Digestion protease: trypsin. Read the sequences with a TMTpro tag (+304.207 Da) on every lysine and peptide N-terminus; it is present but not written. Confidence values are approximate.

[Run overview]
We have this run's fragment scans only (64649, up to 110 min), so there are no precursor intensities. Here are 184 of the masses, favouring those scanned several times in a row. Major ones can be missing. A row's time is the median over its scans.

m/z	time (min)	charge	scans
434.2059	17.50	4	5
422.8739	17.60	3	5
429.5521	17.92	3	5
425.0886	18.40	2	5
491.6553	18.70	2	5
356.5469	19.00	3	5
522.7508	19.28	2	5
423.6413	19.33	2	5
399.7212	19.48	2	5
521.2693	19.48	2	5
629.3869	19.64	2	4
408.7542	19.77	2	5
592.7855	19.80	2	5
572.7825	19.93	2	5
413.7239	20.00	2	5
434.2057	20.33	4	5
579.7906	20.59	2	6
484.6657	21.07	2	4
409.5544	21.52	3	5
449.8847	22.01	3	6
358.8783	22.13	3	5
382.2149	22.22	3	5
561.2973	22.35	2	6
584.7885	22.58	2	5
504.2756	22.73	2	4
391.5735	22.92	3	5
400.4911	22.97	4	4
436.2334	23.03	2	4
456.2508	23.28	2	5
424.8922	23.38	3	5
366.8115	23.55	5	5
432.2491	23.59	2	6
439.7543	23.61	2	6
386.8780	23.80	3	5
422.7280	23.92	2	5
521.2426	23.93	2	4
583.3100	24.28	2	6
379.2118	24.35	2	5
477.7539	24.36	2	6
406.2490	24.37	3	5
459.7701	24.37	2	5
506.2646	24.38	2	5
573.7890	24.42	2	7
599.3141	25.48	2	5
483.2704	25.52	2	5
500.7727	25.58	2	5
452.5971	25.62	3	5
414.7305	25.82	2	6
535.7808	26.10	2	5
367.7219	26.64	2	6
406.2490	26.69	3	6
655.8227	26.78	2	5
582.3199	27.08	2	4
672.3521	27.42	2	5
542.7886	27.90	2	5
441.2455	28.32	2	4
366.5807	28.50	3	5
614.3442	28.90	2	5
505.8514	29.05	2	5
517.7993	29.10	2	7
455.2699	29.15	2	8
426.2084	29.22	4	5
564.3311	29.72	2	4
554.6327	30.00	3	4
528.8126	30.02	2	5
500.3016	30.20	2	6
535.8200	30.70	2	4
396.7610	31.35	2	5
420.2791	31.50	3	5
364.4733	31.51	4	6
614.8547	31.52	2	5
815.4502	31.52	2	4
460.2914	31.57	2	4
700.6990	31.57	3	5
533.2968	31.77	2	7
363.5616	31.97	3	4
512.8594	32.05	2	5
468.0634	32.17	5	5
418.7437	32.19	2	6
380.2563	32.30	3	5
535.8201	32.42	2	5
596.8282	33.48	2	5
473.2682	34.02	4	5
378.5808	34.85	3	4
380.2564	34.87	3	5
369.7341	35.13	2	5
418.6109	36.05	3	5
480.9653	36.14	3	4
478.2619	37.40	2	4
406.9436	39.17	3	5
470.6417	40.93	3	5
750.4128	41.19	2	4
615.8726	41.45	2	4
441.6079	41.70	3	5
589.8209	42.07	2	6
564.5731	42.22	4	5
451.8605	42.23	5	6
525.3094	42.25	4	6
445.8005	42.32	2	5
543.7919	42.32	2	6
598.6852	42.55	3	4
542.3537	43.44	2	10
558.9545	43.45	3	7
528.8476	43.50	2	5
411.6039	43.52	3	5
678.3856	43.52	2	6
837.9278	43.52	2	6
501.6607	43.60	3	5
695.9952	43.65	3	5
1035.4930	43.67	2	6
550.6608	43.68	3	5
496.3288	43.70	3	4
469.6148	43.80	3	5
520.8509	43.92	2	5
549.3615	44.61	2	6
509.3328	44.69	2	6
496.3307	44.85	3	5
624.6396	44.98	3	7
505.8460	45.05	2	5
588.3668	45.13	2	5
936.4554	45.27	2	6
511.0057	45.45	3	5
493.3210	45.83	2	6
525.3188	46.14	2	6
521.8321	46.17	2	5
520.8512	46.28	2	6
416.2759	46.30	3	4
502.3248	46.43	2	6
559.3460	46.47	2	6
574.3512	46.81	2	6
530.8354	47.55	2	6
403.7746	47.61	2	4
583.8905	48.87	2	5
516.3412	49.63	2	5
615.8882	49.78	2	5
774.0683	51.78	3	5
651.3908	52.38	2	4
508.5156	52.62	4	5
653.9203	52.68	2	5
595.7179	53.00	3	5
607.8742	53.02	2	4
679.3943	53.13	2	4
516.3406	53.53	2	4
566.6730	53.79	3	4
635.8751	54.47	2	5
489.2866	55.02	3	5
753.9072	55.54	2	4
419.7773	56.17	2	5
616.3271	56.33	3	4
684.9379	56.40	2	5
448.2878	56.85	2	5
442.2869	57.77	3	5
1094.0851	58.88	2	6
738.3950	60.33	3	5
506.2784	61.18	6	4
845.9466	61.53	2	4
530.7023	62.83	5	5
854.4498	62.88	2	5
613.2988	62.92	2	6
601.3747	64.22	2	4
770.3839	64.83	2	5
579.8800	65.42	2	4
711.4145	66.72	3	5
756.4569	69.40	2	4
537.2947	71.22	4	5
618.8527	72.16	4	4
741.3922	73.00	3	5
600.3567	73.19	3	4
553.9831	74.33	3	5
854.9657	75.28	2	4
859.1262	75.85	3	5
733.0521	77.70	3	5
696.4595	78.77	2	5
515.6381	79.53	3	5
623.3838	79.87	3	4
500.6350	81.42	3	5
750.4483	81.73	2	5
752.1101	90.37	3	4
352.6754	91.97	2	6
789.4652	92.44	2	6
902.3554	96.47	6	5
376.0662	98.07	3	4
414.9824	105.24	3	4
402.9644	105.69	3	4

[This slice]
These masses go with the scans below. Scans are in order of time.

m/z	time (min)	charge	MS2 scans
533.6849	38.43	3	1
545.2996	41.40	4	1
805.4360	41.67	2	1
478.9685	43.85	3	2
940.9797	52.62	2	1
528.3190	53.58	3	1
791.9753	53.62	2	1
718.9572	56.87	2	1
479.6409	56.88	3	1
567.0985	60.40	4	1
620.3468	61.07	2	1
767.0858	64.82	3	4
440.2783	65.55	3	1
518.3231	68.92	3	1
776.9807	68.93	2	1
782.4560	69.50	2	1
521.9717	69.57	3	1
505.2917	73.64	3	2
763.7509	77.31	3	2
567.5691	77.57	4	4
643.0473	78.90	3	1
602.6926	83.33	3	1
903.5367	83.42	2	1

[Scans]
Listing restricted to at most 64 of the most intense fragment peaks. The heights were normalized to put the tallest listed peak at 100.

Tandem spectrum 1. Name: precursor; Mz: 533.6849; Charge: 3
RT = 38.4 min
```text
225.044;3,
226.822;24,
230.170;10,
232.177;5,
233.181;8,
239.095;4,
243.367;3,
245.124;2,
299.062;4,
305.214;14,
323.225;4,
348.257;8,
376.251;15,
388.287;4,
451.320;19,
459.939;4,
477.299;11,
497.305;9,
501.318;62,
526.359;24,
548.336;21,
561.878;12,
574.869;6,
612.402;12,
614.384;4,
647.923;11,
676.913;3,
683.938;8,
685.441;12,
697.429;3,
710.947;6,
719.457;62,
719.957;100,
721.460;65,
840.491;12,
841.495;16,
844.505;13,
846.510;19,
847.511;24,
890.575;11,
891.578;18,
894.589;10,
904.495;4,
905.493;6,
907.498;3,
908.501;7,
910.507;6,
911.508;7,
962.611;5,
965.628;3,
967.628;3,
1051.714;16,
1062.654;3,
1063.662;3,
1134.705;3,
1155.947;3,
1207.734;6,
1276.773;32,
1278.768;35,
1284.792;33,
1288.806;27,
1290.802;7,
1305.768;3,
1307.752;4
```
Ion assignments: 451.320 [y1 +K]; 1051.714 [y4 +PAK]; 526.359 [y4++]; 561.878 [y5++ +A]; 612.402 [y6++ +T]; 376.251 [b1 +A]; 477.299 [b2 +T]; 548.336 [b3 +A]; 574.869 [b6++ +PAK]; 348.257 [a1]; 305.214 [tag ion]
Leading candidate: ATAPAKK
Match probability: 0.90

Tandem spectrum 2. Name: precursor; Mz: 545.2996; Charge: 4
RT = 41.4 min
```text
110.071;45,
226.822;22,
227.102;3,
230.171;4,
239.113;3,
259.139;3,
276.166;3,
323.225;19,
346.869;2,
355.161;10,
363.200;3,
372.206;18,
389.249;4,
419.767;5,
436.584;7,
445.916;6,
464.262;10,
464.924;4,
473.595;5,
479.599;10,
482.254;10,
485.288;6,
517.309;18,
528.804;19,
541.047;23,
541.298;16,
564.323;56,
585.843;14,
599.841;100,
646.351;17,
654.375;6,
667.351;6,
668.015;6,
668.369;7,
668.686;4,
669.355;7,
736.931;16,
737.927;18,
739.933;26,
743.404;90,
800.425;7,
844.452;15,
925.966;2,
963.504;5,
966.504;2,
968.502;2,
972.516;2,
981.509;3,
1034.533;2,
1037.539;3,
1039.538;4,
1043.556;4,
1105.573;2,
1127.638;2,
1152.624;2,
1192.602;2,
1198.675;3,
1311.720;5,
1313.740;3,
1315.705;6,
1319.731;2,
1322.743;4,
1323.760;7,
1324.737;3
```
Ion assignments: no ion series assigned
Leading candidate: none found

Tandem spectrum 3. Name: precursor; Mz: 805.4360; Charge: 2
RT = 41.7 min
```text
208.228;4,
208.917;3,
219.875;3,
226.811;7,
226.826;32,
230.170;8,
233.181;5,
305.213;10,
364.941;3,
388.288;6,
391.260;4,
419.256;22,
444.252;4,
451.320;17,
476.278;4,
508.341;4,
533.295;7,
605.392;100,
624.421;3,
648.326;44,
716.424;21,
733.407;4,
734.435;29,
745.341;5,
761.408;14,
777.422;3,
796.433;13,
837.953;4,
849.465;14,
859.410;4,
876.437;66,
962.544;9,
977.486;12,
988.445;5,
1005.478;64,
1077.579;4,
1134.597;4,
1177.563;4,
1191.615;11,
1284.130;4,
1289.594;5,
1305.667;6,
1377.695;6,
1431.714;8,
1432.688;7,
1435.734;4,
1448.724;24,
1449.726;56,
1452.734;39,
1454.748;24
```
Ion assignments: 451.320 [y1 +K]; 508.341 [y2 +G]; 605.392 [y3 +P]; 734.435 [y4 +E]; 849.465 [y5 +D]; 962.544 [y6 +I]; 1077.579 [y7 +D]; 1134.597 [y8 +G]; 1191.615 [y9 +G]; 419.256 [b1 +N]; 476.278 [b2 +G]; 533.295 [b3 +G]; 648.326 [b4 +D]; 761.408 [b5 +I]; 876.437 [b6 +D]; 1005.478 [b7 +E]; 716.424 [y4-H2O]; 859.410 [b6-NH3]; 988.445 [b7-NH3]; 391.260 [a1]; 977.486 [a7]; 796.433 [parent-H2O++]; 305.213 [tag ion]
Leading candidate: NGGDIDEPGK
Match probability: 0.99

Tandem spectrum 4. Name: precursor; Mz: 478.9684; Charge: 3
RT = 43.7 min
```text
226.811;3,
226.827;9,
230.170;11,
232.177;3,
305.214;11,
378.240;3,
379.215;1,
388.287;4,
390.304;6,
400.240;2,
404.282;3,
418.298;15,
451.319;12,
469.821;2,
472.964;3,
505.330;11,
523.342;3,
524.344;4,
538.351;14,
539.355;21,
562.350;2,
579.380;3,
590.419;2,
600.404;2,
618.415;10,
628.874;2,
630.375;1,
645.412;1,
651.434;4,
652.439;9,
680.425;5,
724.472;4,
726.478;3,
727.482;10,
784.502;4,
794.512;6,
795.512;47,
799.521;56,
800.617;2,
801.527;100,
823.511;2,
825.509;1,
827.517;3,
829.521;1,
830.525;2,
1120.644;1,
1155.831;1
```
Ion assignments: 451.319 [y1 +K]; 579.380 [y2 +Q]; 680.425 [y3 +T]; 404.282 [b1 +V]; 505.330 [b2 +T]; 618.415 [b3 +L]; 378.240 [b4++ +H]; 562.350 [y2-NH3]; 400.240 [y4-H2O++]; 600.404 [b3-H2O]; 590.419 [a3]; 472.964 [parent-H2O+++]; 305.214 [tag ion]
Leading candidate: VTLHTQK
Match probability: 0.90

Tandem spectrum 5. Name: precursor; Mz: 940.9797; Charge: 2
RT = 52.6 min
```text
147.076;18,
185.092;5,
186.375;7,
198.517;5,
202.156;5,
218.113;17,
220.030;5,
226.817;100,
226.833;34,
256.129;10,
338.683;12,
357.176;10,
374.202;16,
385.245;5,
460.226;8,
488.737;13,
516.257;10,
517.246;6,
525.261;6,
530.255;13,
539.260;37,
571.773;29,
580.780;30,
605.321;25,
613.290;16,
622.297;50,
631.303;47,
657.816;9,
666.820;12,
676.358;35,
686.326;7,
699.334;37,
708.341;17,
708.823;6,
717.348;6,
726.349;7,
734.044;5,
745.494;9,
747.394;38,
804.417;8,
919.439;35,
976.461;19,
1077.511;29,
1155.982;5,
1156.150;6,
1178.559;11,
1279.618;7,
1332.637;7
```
Ion assignments: 147.076 [y1 +Q]; 218.113 [y2 +A]; 605.321 [b3 +AND]; 676.358 [b4 +A]; 747.394 [b5 +A]; 804.417 [b6 +G]; 919.439 [b7 +D]; 976.461 [b8 +G]; 1077.511 [b9 +T]; 1178.559 [b10 +T]; 1279.618 [b11 +T]; 1332.637 [b12-H2O]; 385.245 [int ATVL]
Leading candidate: ANDAAGDGTTTATVLAQ
Match probability: 0.99

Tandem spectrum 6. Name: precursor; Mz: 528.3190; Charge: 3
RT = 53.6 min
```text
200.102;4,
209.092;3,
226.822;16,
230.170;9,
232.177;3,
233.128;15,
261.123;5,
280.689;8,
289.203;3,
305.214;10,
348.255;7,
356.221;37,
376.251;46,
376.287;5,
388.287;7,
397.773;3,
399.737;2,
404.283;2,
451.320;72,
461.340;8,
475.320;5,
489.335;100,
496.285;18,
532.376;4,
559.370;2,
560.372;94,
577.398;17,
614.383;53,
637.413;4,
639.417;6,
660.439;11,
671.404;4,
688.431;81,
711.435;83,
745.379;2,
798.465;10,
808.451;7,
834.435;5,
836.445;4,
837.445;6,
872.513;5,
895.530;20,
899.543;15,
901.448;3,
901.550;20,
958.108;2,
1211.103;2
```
Ion assignments: 451.320 [y1 +K]; 614.383 [y2 +Y]; 711.435 [y3 +P]; 356.221 [y3++]; 798.465 [y4 +S]; 399.737 [y4++]; 376.251 [b1 +A]; 489.335 [b2 +L]; 560.372 [b3 +A]; 688.431 [b4 +Q]; 872.513 [b6 +PS]; 671.404 [b4-NH3]; 348.255 [a1]; 461.340 [a2]; 532.376 [a3]; 660.439 [a4]; 200.102 [int AQ]; 233.128 [int PY-CO]; 261.123 [int PY]; 305.214 [tag ion]
Leading candidate: ALAQPSPYK
Match probability: 0.99

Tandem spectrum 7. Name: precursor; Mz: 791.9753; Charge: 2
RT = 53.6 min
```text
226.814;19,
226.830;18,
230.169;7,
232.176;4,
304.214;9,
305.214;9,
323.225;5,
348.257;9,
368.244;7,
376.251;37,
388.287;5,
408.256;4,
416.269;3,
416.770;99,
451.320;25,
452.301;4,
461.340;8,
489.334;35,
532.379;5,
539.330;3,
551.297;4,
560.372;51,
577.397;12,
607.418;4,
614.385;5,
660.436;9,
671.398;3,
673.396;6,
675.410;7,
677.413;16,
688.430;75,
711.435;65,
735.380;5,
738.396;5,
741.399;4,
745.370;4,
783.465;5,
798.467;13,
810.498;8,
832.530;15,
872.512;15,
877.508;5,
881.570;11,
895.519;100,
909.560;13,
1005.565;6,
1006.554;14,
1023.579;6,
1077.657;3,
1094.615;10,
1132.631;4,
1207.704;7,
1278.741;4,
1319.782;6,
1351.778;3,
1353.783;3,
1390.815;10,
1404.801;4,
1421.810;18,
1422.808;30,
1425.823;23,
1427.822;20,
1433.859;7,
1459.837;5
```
Same neutral mass as scan 6, at another charge and at about the same time. Recurring here: that scan's b2, b3, b4, b6, y1, y2, y3 and y4.
Ion assignments: 451.320 [y1 +K]; 614.385 [y2 +Y]; 711.435 [y3 +P]; 798.467 [y4 +S]; 895.519 [y5 +P]; 1023.579 [y6 +Q]; 1094.615 [y7 +A]; 1207.704 [y8 +L]; 376.251 [b1 +A]; 489.334 [b2 +L]; 560.372 [b3 +A]; 688.430 [b4 +Q]; 872.512 [b6 +PS]; 1132.631 [b8 +PY]; 877.508 [y5-H2O]; 1005.565 [y6-H2O]; 1006.554 [y6-NH3]; 671.398 [b4-NH3]; 348.257 [a1]; 461.340 [a2]; 532.379 [a3]; 660.436 [a4]; 783.465 [parent-NH3++]; 305.214 [tag ion]
Leading candidate: ALAQPSPYK
Match probability: 0.99

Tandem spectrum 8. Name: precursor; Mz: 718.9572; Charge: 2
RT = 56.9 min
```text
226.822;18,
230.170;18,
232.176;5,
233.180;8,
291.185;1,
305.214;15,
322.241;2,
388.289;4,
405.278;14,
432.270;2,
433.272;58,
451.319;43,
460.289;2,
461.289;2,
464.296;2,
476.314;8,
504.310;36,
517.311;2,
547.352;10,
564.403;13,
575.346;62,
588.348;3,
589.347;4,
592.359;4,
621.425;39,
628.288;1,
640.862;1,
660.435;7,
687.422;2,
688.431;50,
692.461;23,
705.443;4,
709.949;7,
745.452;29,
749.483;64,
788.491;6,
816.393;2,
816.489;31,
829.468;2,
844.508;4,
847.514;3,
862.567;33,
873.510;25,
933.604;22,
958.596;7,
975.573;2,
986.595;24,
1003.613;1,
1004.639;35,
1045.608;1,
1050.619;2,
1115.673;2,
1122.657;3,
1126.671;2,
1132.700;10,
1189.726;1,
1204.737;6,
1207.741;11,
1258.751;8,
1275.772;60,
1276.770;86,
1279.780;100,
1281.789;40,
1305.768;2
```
Ion assignments: 451.319 [y1 +K]; 564.403 [y2 +L]; 621.425 [y3 +G]; 692.461 [y4 +A]; 749.483 [y5 +G]; 862.567 [y6 +L]; 933.604 [y7 +A]; 1004.639 [y8 +A]; 433.272 [b1 +Q]; 504.310 [b2 +A]; 575.346 [b3 +A]; 688.431 [b4 +L]; 745.452 [b5 +G]; 816.489 [b6 +A]; 873.510 [b7 +G]; 986.595 [b8 +L]; 405.278 [a1]; 476.314 [a2]; 547.352 [a3]; 660.435 [a4]; 788.491 [a6]; 958.596 [a8]; 709.949 [parent-H2O++]; 305.214 [tag ion]
Leading candidate: QAALGAGLK
Match probability: 0.99

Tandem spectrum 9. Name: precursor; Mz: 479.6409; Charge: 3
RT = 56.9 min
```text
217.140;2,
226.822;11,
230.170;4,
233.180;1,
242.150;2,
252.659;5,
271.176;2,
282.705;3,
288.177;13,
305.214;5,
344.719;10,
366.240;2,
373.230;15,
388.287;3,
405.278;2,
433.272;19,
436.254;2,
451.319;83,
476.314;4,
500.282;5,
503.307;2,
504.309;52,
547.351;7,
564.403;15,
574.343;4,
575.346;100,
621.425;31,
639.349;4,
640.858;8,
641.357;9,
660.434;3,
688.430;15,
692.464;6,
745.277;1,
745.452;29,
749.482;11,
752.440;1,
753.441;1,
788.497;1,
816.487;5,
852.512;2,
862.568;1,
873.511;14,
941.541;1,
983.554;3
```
Same neutral mass as scan 8, at another charge and at about the same time. Recurring here: scan 8's b6, b7, y1, y2, y3, y4, y5 and y6.
Ion assignments: 451.319 [y1 +K]; 564.403 [y2 +L]; 282.705 [y2++]; 621.425 [y3 +G]; 692.464 [y4 +A]; 749.482 [y5 +G]; 862.568 [y6 +L]; 433.272 [b1 +Q]; 504.309 [b2 +A]; 575.346 [b3 +A]; 688.430 [b4 +L]; 745.452 [b5 +G]; 816.487 [b6 +A]; 873.511 [b7 +G]; 405.278 [a1]; 476.314 [a2]; 547.351 [a3]; 660.434 [a4]; 788.497 [a6]; 242.150 [int ALG]; 305.214 [tag ion]
Leading candidate: QAALGAGLK
Match probability: 0.99

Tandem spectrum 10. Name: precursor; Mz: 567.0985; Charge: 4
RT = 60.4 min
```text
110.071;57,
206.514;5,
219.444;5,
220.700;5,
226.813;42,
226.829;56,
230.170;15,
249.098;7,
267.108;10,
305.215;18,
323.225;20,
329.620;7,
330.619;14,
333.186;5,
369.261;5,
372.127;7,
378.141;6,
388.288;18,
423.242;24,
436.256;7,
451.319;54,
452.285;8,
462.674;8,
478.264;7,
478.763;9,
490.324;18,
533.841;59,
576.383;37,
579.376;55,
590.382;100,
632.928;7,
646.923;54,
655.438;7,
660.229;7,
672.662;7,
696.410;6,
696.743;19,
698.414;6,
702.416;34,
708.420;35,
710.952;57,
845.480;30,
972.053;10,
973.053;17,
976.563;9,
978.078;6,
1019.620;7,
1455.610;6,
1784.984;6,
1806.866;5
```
Ion assignments: 451.319 [y1 +K]; 579.376 [y2 +Q]; 708.420 [y3 +E]; 845.480 [y4 +H]; 423.242 [y4++]; 369.261 [b1++ +K]; 490.324 [b3++ +IE]; 533.841 [b4++ +S]; 590.382 [b5++ +I]; 646.923 [b6++ +I]; 710.952 [b7++ +Q]; 478.264 [y5-H2O++]; 478.763 [y5-NH3++]; 249.098 [int HE-H2O]; 267.108 [int HE]; 110.071 [H immonium]; 305.215 [tag ion]
Leading candidate: KIESIIQHEQK
Match probability: 0.99

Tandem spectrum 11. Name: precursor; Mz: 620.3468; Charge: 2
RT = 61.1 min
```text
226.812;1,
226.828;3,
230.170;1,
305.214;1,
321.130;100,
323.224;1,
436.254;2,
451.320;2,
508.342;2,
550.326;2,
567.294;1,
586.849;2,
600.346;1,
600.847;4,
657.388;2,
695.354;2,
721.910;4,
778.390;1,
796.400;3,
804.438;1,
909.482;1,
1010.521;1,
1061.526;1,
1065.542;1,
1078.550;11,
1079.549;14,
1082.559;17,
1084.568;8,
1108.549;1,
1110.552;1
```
Ion assignments: 804.438 [y7]; 436.254 [b1 +M]; 567.294 [b2 +M]; 695.354 [b3 +Q]; 796.400 [b4 +T]; 909.482 [b5 +I]; 778.390 [b4-H2O]; 305.214 [tag ion]
Leading candidate: MMQTIVGR
Match probability: 0.90

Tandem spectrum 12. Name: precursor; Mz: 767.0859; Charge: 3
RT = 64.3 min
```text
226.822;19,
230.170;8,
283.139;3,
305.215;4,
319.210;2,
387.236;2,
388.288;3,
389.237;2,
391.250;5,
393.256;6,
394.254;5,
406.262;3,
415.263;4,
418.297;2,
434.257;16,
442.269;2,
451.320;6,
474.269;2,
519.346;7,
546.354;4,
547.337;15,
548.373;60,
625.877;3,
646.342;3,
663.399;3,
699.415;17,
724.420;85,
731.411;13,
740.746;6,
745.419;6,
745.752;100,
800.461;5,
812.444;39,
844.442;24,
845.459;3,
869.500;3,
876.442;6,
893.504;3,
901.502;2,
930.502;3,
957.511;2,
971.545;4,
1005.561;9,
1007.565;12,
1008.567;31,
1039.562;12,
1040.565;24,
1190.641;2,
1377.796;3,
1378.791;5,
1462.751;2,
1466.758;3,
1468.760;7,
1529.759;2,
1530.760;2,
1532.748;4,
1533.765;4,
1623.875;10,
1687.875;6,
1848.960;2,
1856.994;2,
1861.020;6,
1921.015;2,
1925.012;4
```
Ion assignments: 451.320 [y1 +K]; 548.373 [y2 +P]; 663.399 [y3 +D]; 957.511 [y5 +FM[Oxidation]]; 434.257 [b1 +E]; 547.337 [b2 +I]; 474.269 [b5++ +PM[Oxidation]R]; 745.419 [b10++]; 876.442 [b12++ +M[Oxidation]D]; 893.504 [y5-CH4SO]; 930.502 [b5-NH3]; 1687.875 [b12-CH4SO]; 406.262 [a1]; 519.346 [a2]; 745.752 [parent-CH4SO+++]; 305.215 [tag ion]
Leading candidate: EIPM[Oxidation]RPGQLFM[Oxidation]DPK
Match probability: 0.99

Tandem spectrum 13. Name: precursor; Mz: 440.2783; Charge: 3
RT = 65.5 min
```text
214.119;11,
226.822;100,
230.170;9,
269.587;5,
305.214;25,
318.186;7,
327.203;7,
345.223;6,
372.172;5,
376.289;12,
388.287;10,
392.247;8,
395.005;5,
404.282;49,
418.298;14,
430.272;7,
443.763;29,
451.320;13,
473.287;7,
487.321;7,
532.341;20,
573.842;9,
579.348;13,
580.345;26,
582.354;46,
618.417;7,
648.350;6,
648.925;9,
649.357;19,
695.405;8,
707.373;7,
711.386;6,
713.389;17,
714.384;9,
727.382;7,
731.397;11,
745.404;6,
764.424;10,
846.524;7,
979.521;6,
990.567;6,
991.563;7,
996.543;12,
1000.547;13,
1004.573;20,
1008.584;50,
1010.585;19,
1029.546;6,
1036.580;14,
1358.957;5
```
Ion assignments: no ion series assigned
Leading candidate: unassigned

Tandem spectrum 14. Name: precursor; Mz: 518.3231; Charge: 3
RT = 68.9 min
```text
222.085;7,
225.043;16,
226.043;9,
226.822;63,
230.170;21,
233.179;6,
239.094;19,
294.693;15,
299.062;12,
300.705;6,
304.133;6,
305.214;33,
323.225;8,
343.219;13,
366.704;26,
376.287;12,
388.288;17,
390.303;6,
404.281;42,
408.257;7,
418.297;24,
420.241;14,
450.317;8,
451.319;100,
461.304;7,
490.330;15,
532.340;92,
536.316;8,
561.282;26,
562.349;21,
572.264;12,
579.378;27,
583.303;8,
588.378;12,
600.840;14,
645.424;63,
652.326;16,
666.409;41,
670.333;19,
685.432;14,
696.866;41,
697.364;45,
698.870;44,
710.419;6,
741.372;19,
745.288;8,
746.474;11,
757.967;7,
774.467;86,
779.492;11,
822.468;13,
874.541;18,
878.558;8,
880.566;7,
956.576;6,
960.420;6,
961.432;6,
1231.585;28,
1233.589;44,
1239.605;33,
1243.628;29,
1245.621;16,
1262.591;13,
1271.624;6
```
Ion assignments: 451.319 [y1 +K]; 579.378 [y2 +Q]; 666.409 [y3 +S]; 779.492 [y4 +L]; 418.297 [b1 +L]; 532.340 [b2 +N]; 645.424 [b3 +L]; 774.467 [b4 +E]; 562.349 [y2-NH3]; 956.576 [b6-H2O]; 390.303 [a1]; 746.474 [a4]; 305.214 [tag ion]
Leading candidate: LNLELSQK
Match probability: 0.80
Not ruled out: INLELSQK (0.20)

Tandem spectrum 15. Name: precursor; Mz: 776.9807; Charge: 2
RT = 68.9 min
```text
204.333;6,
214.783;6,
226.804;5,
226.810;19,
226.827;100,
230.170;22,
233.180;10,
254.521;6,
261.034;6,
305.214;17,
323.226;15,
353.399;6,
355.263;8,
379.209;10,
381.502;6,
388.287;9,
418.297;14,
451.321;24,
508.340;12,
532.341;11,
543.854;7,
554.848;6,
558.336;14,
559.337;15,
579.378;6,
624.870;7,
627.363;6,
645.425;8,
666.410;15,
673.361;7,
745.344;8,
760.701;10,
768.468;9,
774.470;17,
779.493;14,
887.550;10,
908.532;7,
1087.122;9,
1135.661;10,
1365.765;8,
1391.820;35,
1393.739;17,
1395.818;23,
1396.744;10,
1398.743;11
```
Ion assignments: 451.321 [y1 +K]; 579.378 [y2 +Q]; 666.410 [y3 +S]; 779.493 [y4 +L]; 908.532 [y5 +E]; 1135.661 [y7 +NL]; 418.297 [b1 +L]; 532.341 [b2 +N]; 645.425 [b3 +L]; 774.470 [b4 +E]; 887.550 [b5 +L]; 559.337 [y7-H2O++]; 768.468 [parent-NH3++]; 305.214 [tag ion]
Leading candidate: LNLELSQK
Match probability: 0.80
Not ruled out: INLELSQK (0.20)

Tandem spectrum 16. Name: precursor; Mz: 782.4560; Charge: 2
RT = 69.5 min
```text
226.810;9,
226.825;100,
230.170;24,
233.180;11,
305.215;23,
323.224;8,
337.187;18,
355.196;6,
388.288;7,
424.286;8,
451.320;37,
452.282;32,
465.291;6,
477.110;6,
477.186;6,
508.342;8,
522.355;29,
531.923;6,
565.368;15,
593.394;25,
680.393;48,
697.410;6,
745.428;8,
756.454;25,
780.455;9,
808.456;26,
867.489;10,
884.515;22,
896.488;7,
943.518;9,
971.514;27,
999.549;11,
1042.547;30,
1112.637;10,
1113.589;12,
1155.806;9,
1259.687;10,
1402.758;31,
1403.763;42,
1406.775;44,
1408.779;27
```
Ion assignments: 451.320 [y1 +K]; 522.355 [y2 +A]; 593.394 [y3 +A]; 756.454 [y4 +Y]; 884.515 [y5 +Q]; 999.549 [y6 +D]; 1112.637 [y7 +L]; 452.282 [b1 +F]; 565.368 [b2 +L]; 680.393 [b3 +D]; 808.456 [b4 +Q]; 971.514 [b5 +Y]; 1042.547 [b6 +A]; 1113.589 [b7 +A]; 867.489 [y5-NH3]; 424.286 [a1]; 780.455 [a4]; 943.518 [a5]; 305.215 [tag ion]
Leading candidate: FLDQYAAK
Match probability: 0.99

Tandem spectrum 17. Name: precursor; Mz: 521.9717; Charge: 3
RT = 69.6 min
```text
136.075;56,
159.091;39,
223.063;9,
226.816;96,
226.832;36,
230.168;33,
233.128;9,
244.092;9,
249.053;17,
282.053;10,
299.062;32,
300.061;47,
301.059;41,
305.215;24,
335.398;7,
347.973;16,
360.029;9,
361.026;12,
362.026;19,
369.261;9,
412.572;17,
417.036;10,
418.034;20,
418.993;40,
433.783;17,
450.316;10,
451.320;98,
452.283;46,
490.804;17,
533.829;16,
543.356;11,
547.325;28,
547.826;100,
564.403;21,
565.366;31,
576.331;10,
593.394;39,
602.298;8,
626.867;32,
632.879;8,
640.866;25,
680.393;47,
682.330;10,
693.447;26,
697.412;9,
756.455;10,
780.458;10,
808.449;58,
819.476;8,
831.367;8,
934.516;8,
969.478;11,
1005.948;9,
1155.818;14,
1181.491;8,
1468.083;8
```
Same neutral mass as scan 16, at another charge and at about the same time. Recurring here: scan 16's b1, b2, b3, b4, y1, y3 and y4.
Ion assignments: 451.320 [y1 +K]; 593.394 [y3 +AA]; 756.455 [y4 +Y]; 452.283 [b1 +F]; 565.366 [b2 +L]; 680.393 [b3 +D]; 808.449 [b4 +Q]; 780.458 [a4]; 136.075 [Y immonium]; 305.215 [tag ion]
Leading candidate: FLDQYAAK
Match probability: 0.99

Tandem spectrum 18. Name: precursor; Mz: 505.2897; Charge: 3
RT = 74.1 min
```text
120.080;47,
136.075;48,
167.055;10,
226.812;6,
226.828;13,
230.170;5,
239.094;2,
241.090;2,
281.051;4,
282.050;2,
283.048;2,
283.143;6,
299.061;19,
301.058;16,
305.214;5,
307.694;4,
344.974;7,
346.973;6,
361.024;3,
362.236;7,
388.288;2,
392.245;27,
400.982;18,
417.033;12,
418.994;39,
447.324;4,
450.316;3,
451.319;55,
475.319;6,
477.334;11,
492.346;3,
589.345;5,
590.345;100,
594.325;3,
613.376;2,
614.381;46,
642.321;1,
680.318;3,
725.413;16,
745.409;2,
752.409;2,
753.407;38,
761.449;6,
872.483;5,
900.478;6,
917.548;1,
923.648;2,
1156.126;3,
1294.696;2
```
Ion assignments: 451.319 [y1 +K]; 614.381 [y2 +Y]; 307.694 [y2++]; 761.449 [y3 +F]; 362.236 [b1 +G]; 475.319 [b2 +L]; 590.345 [b3 +D]; 753.407 [b4 +Y]; 900.478 [b5 +F]; 447.324 [a2]; 725.413 [a4]; 872.483 [a5]; 120.080 [F immonium]; 136.075 [Y immonium]; 305.214 [tag ion]
Leading candidate: GLDYFYK
Match probability: 0.99

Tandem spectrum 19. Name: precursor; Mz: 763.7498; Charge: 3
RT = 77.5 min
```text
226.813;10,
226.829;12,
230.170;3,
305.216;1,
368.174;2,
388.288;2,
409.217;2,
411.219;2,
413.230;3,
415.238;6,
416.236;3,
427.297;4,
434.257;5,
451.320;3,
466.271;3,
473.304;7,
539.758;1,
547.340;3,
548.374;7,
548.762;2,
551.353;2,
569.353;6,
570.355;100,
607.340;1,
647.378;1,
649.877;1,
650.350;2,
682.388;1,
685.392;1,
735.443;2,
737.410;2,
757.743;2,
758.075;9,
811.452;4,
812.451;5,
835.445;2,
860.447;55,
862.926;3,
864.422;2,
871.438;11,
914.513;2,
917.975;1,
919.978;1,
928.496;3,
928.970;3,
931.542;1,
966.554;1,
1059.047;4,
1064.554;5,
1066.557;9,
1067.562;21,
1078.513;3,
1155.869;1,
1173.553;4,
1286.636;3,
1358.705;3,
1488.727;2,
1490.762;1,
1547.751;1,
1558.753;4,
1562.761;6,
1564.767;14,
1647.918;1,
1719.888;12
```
Relative to scan 12, the neutral mass is about 10.01 Da lighter. The peaks in common include that scan's b1, b2, y1 and y2. Shifted by that mass, divided by the ion's charge: that scan's b12++ to 871.438.
Ion assignments: 451.320 [y1 +K]; 548.374 [y2 +P]; 1358.705 [y9]; 928.496 [y13++]; 434.257 [b1 +E]; 547.340 [b2 +I]; 931.542 [b5 +PMR]; 466.271 [b5++]; 607.340 [b8++ +PGQ]; 737.410 [b10++ +LF]; 871.438 [b12++ +MD[Cation:Na]]; 914.513 [b5-NH3]; 862.926 [b12-NH3++]; 757.743 [parent-H2O+++]; 758.075 [parent-NH3+++]; 305.216 [tag ion]
Leading candidate: EIPMRPGQLFMDPK and a sodium ion in place of a proton (+21.982 Da), position not fixed by the fragments
Match probability: 0.90

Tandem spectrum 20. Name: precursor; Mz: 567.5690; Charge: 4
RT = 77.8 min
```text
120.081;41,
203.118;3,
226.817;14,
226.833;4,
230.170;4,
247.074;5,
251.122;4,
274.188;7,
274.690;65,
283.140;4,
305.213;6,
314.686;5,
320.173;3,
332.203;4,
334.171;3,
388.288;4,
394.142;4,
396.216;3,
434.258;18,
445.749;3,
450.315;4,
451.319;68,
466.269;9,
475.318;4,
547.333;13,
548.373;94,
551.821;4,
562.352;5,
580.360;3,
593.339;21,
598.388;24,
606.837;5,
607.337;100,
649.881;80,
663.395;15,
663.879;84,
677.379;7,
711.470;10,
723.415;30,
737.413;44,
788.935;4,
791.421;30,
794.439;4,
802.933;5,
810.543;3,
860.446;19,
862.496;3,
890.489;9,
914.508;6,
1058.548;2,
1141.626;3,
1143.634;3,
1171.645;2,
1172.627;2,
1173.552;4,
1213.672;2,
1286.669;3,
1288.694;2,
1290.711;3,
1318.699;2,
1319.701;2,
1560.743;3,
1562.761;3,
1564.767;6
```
Relative to scan 19, the neutral mass is about 21.98 Da lighter. Shared peaks include that scan's b1, b5++, b8++, b10++, y1 and y2. Moved by the same mass, divided by the ion's charge: scan 19's b12++ to 860.446.
Ion assignments: 451.319 [y1 +K]; 548.373 [y2 +P]; 274.690 [y2++]; 663.395 [y3 +D]; 332.203 [y3++]; 794.439 [y4 +M]; 434.258 [b1 +E]; 466.269 [b5++]; 1213.672 [b8 +PGQ]; 607.337 [b8++]; 663.879 [b9++ +L]; 737.413 [b10++ +F]; 802.933 [b11++ +M]; 860.446 [b12++ +D]; 1319.701 [y9-NH3]; 914.508 [b5-NH3]; 247.074 [int MD]; 283.140 [int PGQ]; 394.142 [int FMD]; 120.081 [F immonium]; 305.213 [tag ion]
Leading candidate: EIPMRPGQLFMDPK
Match probability: 0.99

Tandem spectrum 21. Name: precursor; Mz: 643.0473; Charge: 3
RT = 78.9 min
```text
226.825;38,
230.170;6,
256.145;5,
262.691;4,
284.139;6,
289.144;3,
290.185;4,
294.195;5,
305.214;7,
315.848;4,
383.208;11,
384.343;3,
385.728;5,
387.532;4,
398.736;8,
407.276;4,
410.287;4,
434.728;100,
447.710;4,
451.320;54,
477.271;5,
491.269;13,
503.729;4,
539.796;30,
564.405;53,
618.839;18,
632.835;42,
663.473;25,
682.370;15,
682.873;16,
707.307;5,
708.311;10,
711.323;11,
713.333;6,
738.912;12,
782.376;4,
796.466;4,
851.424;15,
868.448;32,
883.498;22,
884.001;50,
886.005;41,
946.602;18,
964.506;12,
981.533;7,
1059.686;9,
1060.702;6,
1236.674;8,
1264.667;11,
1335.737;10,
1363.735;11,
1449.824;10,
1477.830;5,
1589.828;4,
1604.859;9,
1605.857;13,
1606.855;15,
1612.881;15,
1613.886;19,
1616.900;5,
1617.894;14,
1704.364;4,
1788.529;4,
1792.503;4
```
Ion assignments: 451.320 [y1 +K]; 564.405 [y2 +L]; 663.473 [y3 +V]; 946.602 [y5 +PW]; 1059.686 [y6 +L]; 868.448 [b4]; 434.728 [b4++]; 981.533 [b5 +L]; 491.269 [b5++]; 539.796 [b6++ +P]; 1264.667 [b7 +W]; 632.835 [b7++]; 1363.735 [b8 +V]; 682.370 [b8++]; 738.912 [b9++ +L]; 851.424 [b4-NH3]; 964.506 [b5-NH3]; 1236.674 [a7]; 1335.737 [a8]; 256.145 [int PW-CO]; 284.139 [int PW]; 383.208 [int PWV]; 305.214 [tag ion]; 682.873 [b8++ isotope]
Leading candidate: YREDLPWVLK
Match probability: 0.99

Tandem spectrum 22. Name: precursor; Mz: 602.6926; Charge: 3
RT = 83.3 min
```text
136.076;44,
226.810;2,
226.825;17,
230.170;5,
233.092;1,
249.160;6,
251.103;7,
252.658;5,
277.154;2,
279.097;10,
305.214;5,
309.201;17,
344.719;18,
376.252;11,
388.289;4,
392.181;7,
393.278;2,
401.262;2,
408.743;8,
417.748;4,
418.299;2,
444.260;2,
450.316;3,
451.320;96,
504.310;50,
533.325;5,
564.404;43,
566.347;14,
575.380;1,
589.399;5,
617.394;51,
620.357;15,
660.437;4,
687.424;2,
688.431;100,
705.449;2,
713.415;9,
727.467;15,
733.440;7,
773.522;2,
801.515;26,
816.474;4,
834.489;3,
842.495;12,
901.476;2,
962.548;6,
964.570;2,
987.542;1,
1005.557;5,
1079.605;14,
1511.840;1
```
Ion assignments: 451.320 [y1 +K]; 564.404 [y2 +I]; 727.467 [y3 +Y]; 842.495 [y4 +D]; 1005.557 [y5 +Y]; 376.252 [b1 +A]; 504.310 [b2 +Q]; 617.394 [b3 +L]; 688.431 [b4 +A]; 801.515 [b5 +I]; 964.570 [b6 +Y]; 1079.605 [b7 +D]; 987.542 [y5-H2O]; 589.399 [a3]; 660.437 [a4]; 773.522 [a5]; 249.160 [int IY-CO]; 251.103 [int YD-CO]; 277.154 [int IY]; 279.097 [int YD]; 392.181 [int IYD]; 136.076 [Y immonium]; 305.214 [tag ion]
Leading candidate: AQLAIYDYIK
Match probability: 0.99
Apparently also in the isolation window: IDSITAGMFDK (3+), giving 533.325 [b2]; 566.347 [y2]; 620.357 [b3]; 713.415 [y3]; 733.440 [b4]; 834.489 [b5]; 901.476 [y5]; 962.548 [b7]

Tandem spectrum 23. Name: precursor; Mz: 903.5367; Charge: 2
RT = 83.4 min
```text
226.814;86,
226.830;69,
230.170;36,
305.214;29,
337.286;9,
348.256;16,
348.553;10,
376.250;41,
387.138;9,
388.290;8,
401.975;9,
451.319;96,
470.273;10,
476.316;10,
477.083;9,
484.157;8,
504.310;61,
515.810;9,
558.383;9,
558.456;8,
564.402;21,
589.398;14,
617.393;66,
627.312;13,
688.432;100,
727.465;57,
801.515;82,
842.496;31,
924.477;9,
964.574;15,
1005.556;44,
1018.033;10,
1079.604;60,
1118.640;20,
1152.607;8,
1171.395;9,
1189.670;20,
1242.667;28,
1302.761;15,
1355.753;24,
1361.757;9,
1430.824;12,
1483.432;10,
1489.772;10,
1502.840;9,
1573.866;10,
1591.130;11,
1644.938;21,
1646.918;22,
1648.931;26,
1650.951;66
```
The same neutral mass as scan 22, in a different charge state and at about the same time. Shared peaks include scan 22's b5, b6, b7, y1, y2, y3, y4 and y5.
Ion assignments: 451.319 [y1 +K]; 564.402 [y2 +I]; 727.465 [y3 +Y]; 842.496 [y4 +D]; 1005.556 [y5 +Y]; 1118.640 [y6 +I]; 1189.670 [y7 +A]; 1302.761 [y8 +L]; 1430.824 [y9 +Q]; 376.250 [b1 +A]; 504.310 [b2 +Q]; 617.393 [b3 +L]; 688.432 [b4 +A]; 801.515 [b5 +I]; 964.574 [b6 +Y]; 1079.604 [b7 +D]; 1242.667 [b8 +Y]; 1355.753 [b9 +I]; 348.256 [a1]; 476.316 [a2]; 589.398 [a3]; 305.214 [tag ion]
Leading candidate: AQLAIYDYIK
Match probability: 0.99

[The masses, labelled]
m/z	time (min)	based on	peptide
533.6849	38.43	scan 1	ATAPAKK
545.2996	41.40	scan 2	unknown
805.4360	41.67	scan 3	NGGDIDEPGK
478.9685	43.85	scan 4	VTLHTQK
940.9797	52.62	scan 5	ANDAAGDGTTTATVLAQ
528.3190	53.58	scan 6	ALAQPSPYK
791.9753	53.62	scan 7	ALAQPSPYK
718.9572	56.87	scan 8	QAALGAGLK
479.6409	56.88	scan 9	QAALGAGLK
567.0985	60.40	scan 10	KIESIIQHEQK
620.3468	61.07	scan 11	MMQTIVGR
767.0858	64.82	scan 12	EIPM[Oxidation]RPGQLFM[Oxidation]DPK
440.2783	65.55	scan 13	unknown
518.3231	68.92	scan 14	LNLELSQK (I or L uncertain)
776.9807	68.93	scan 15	LNLELSQK (I or L uncertain)
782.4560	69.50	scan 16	FLDQYAAK
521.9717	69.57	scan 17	FLDQYAAK
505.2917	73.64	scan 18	GLDYFYK
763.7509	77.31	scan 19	EIPMRPGQLFMDPK plus a sodium ion in place of a proton (+21.982 Da), site not determined
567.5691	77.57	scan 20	EIPMRPGQLFMDPK
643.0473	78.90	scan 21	YREDLPWVLK
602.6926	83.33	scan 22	AQLAIYDYIK
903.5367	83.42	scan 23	AQLAIYDYIK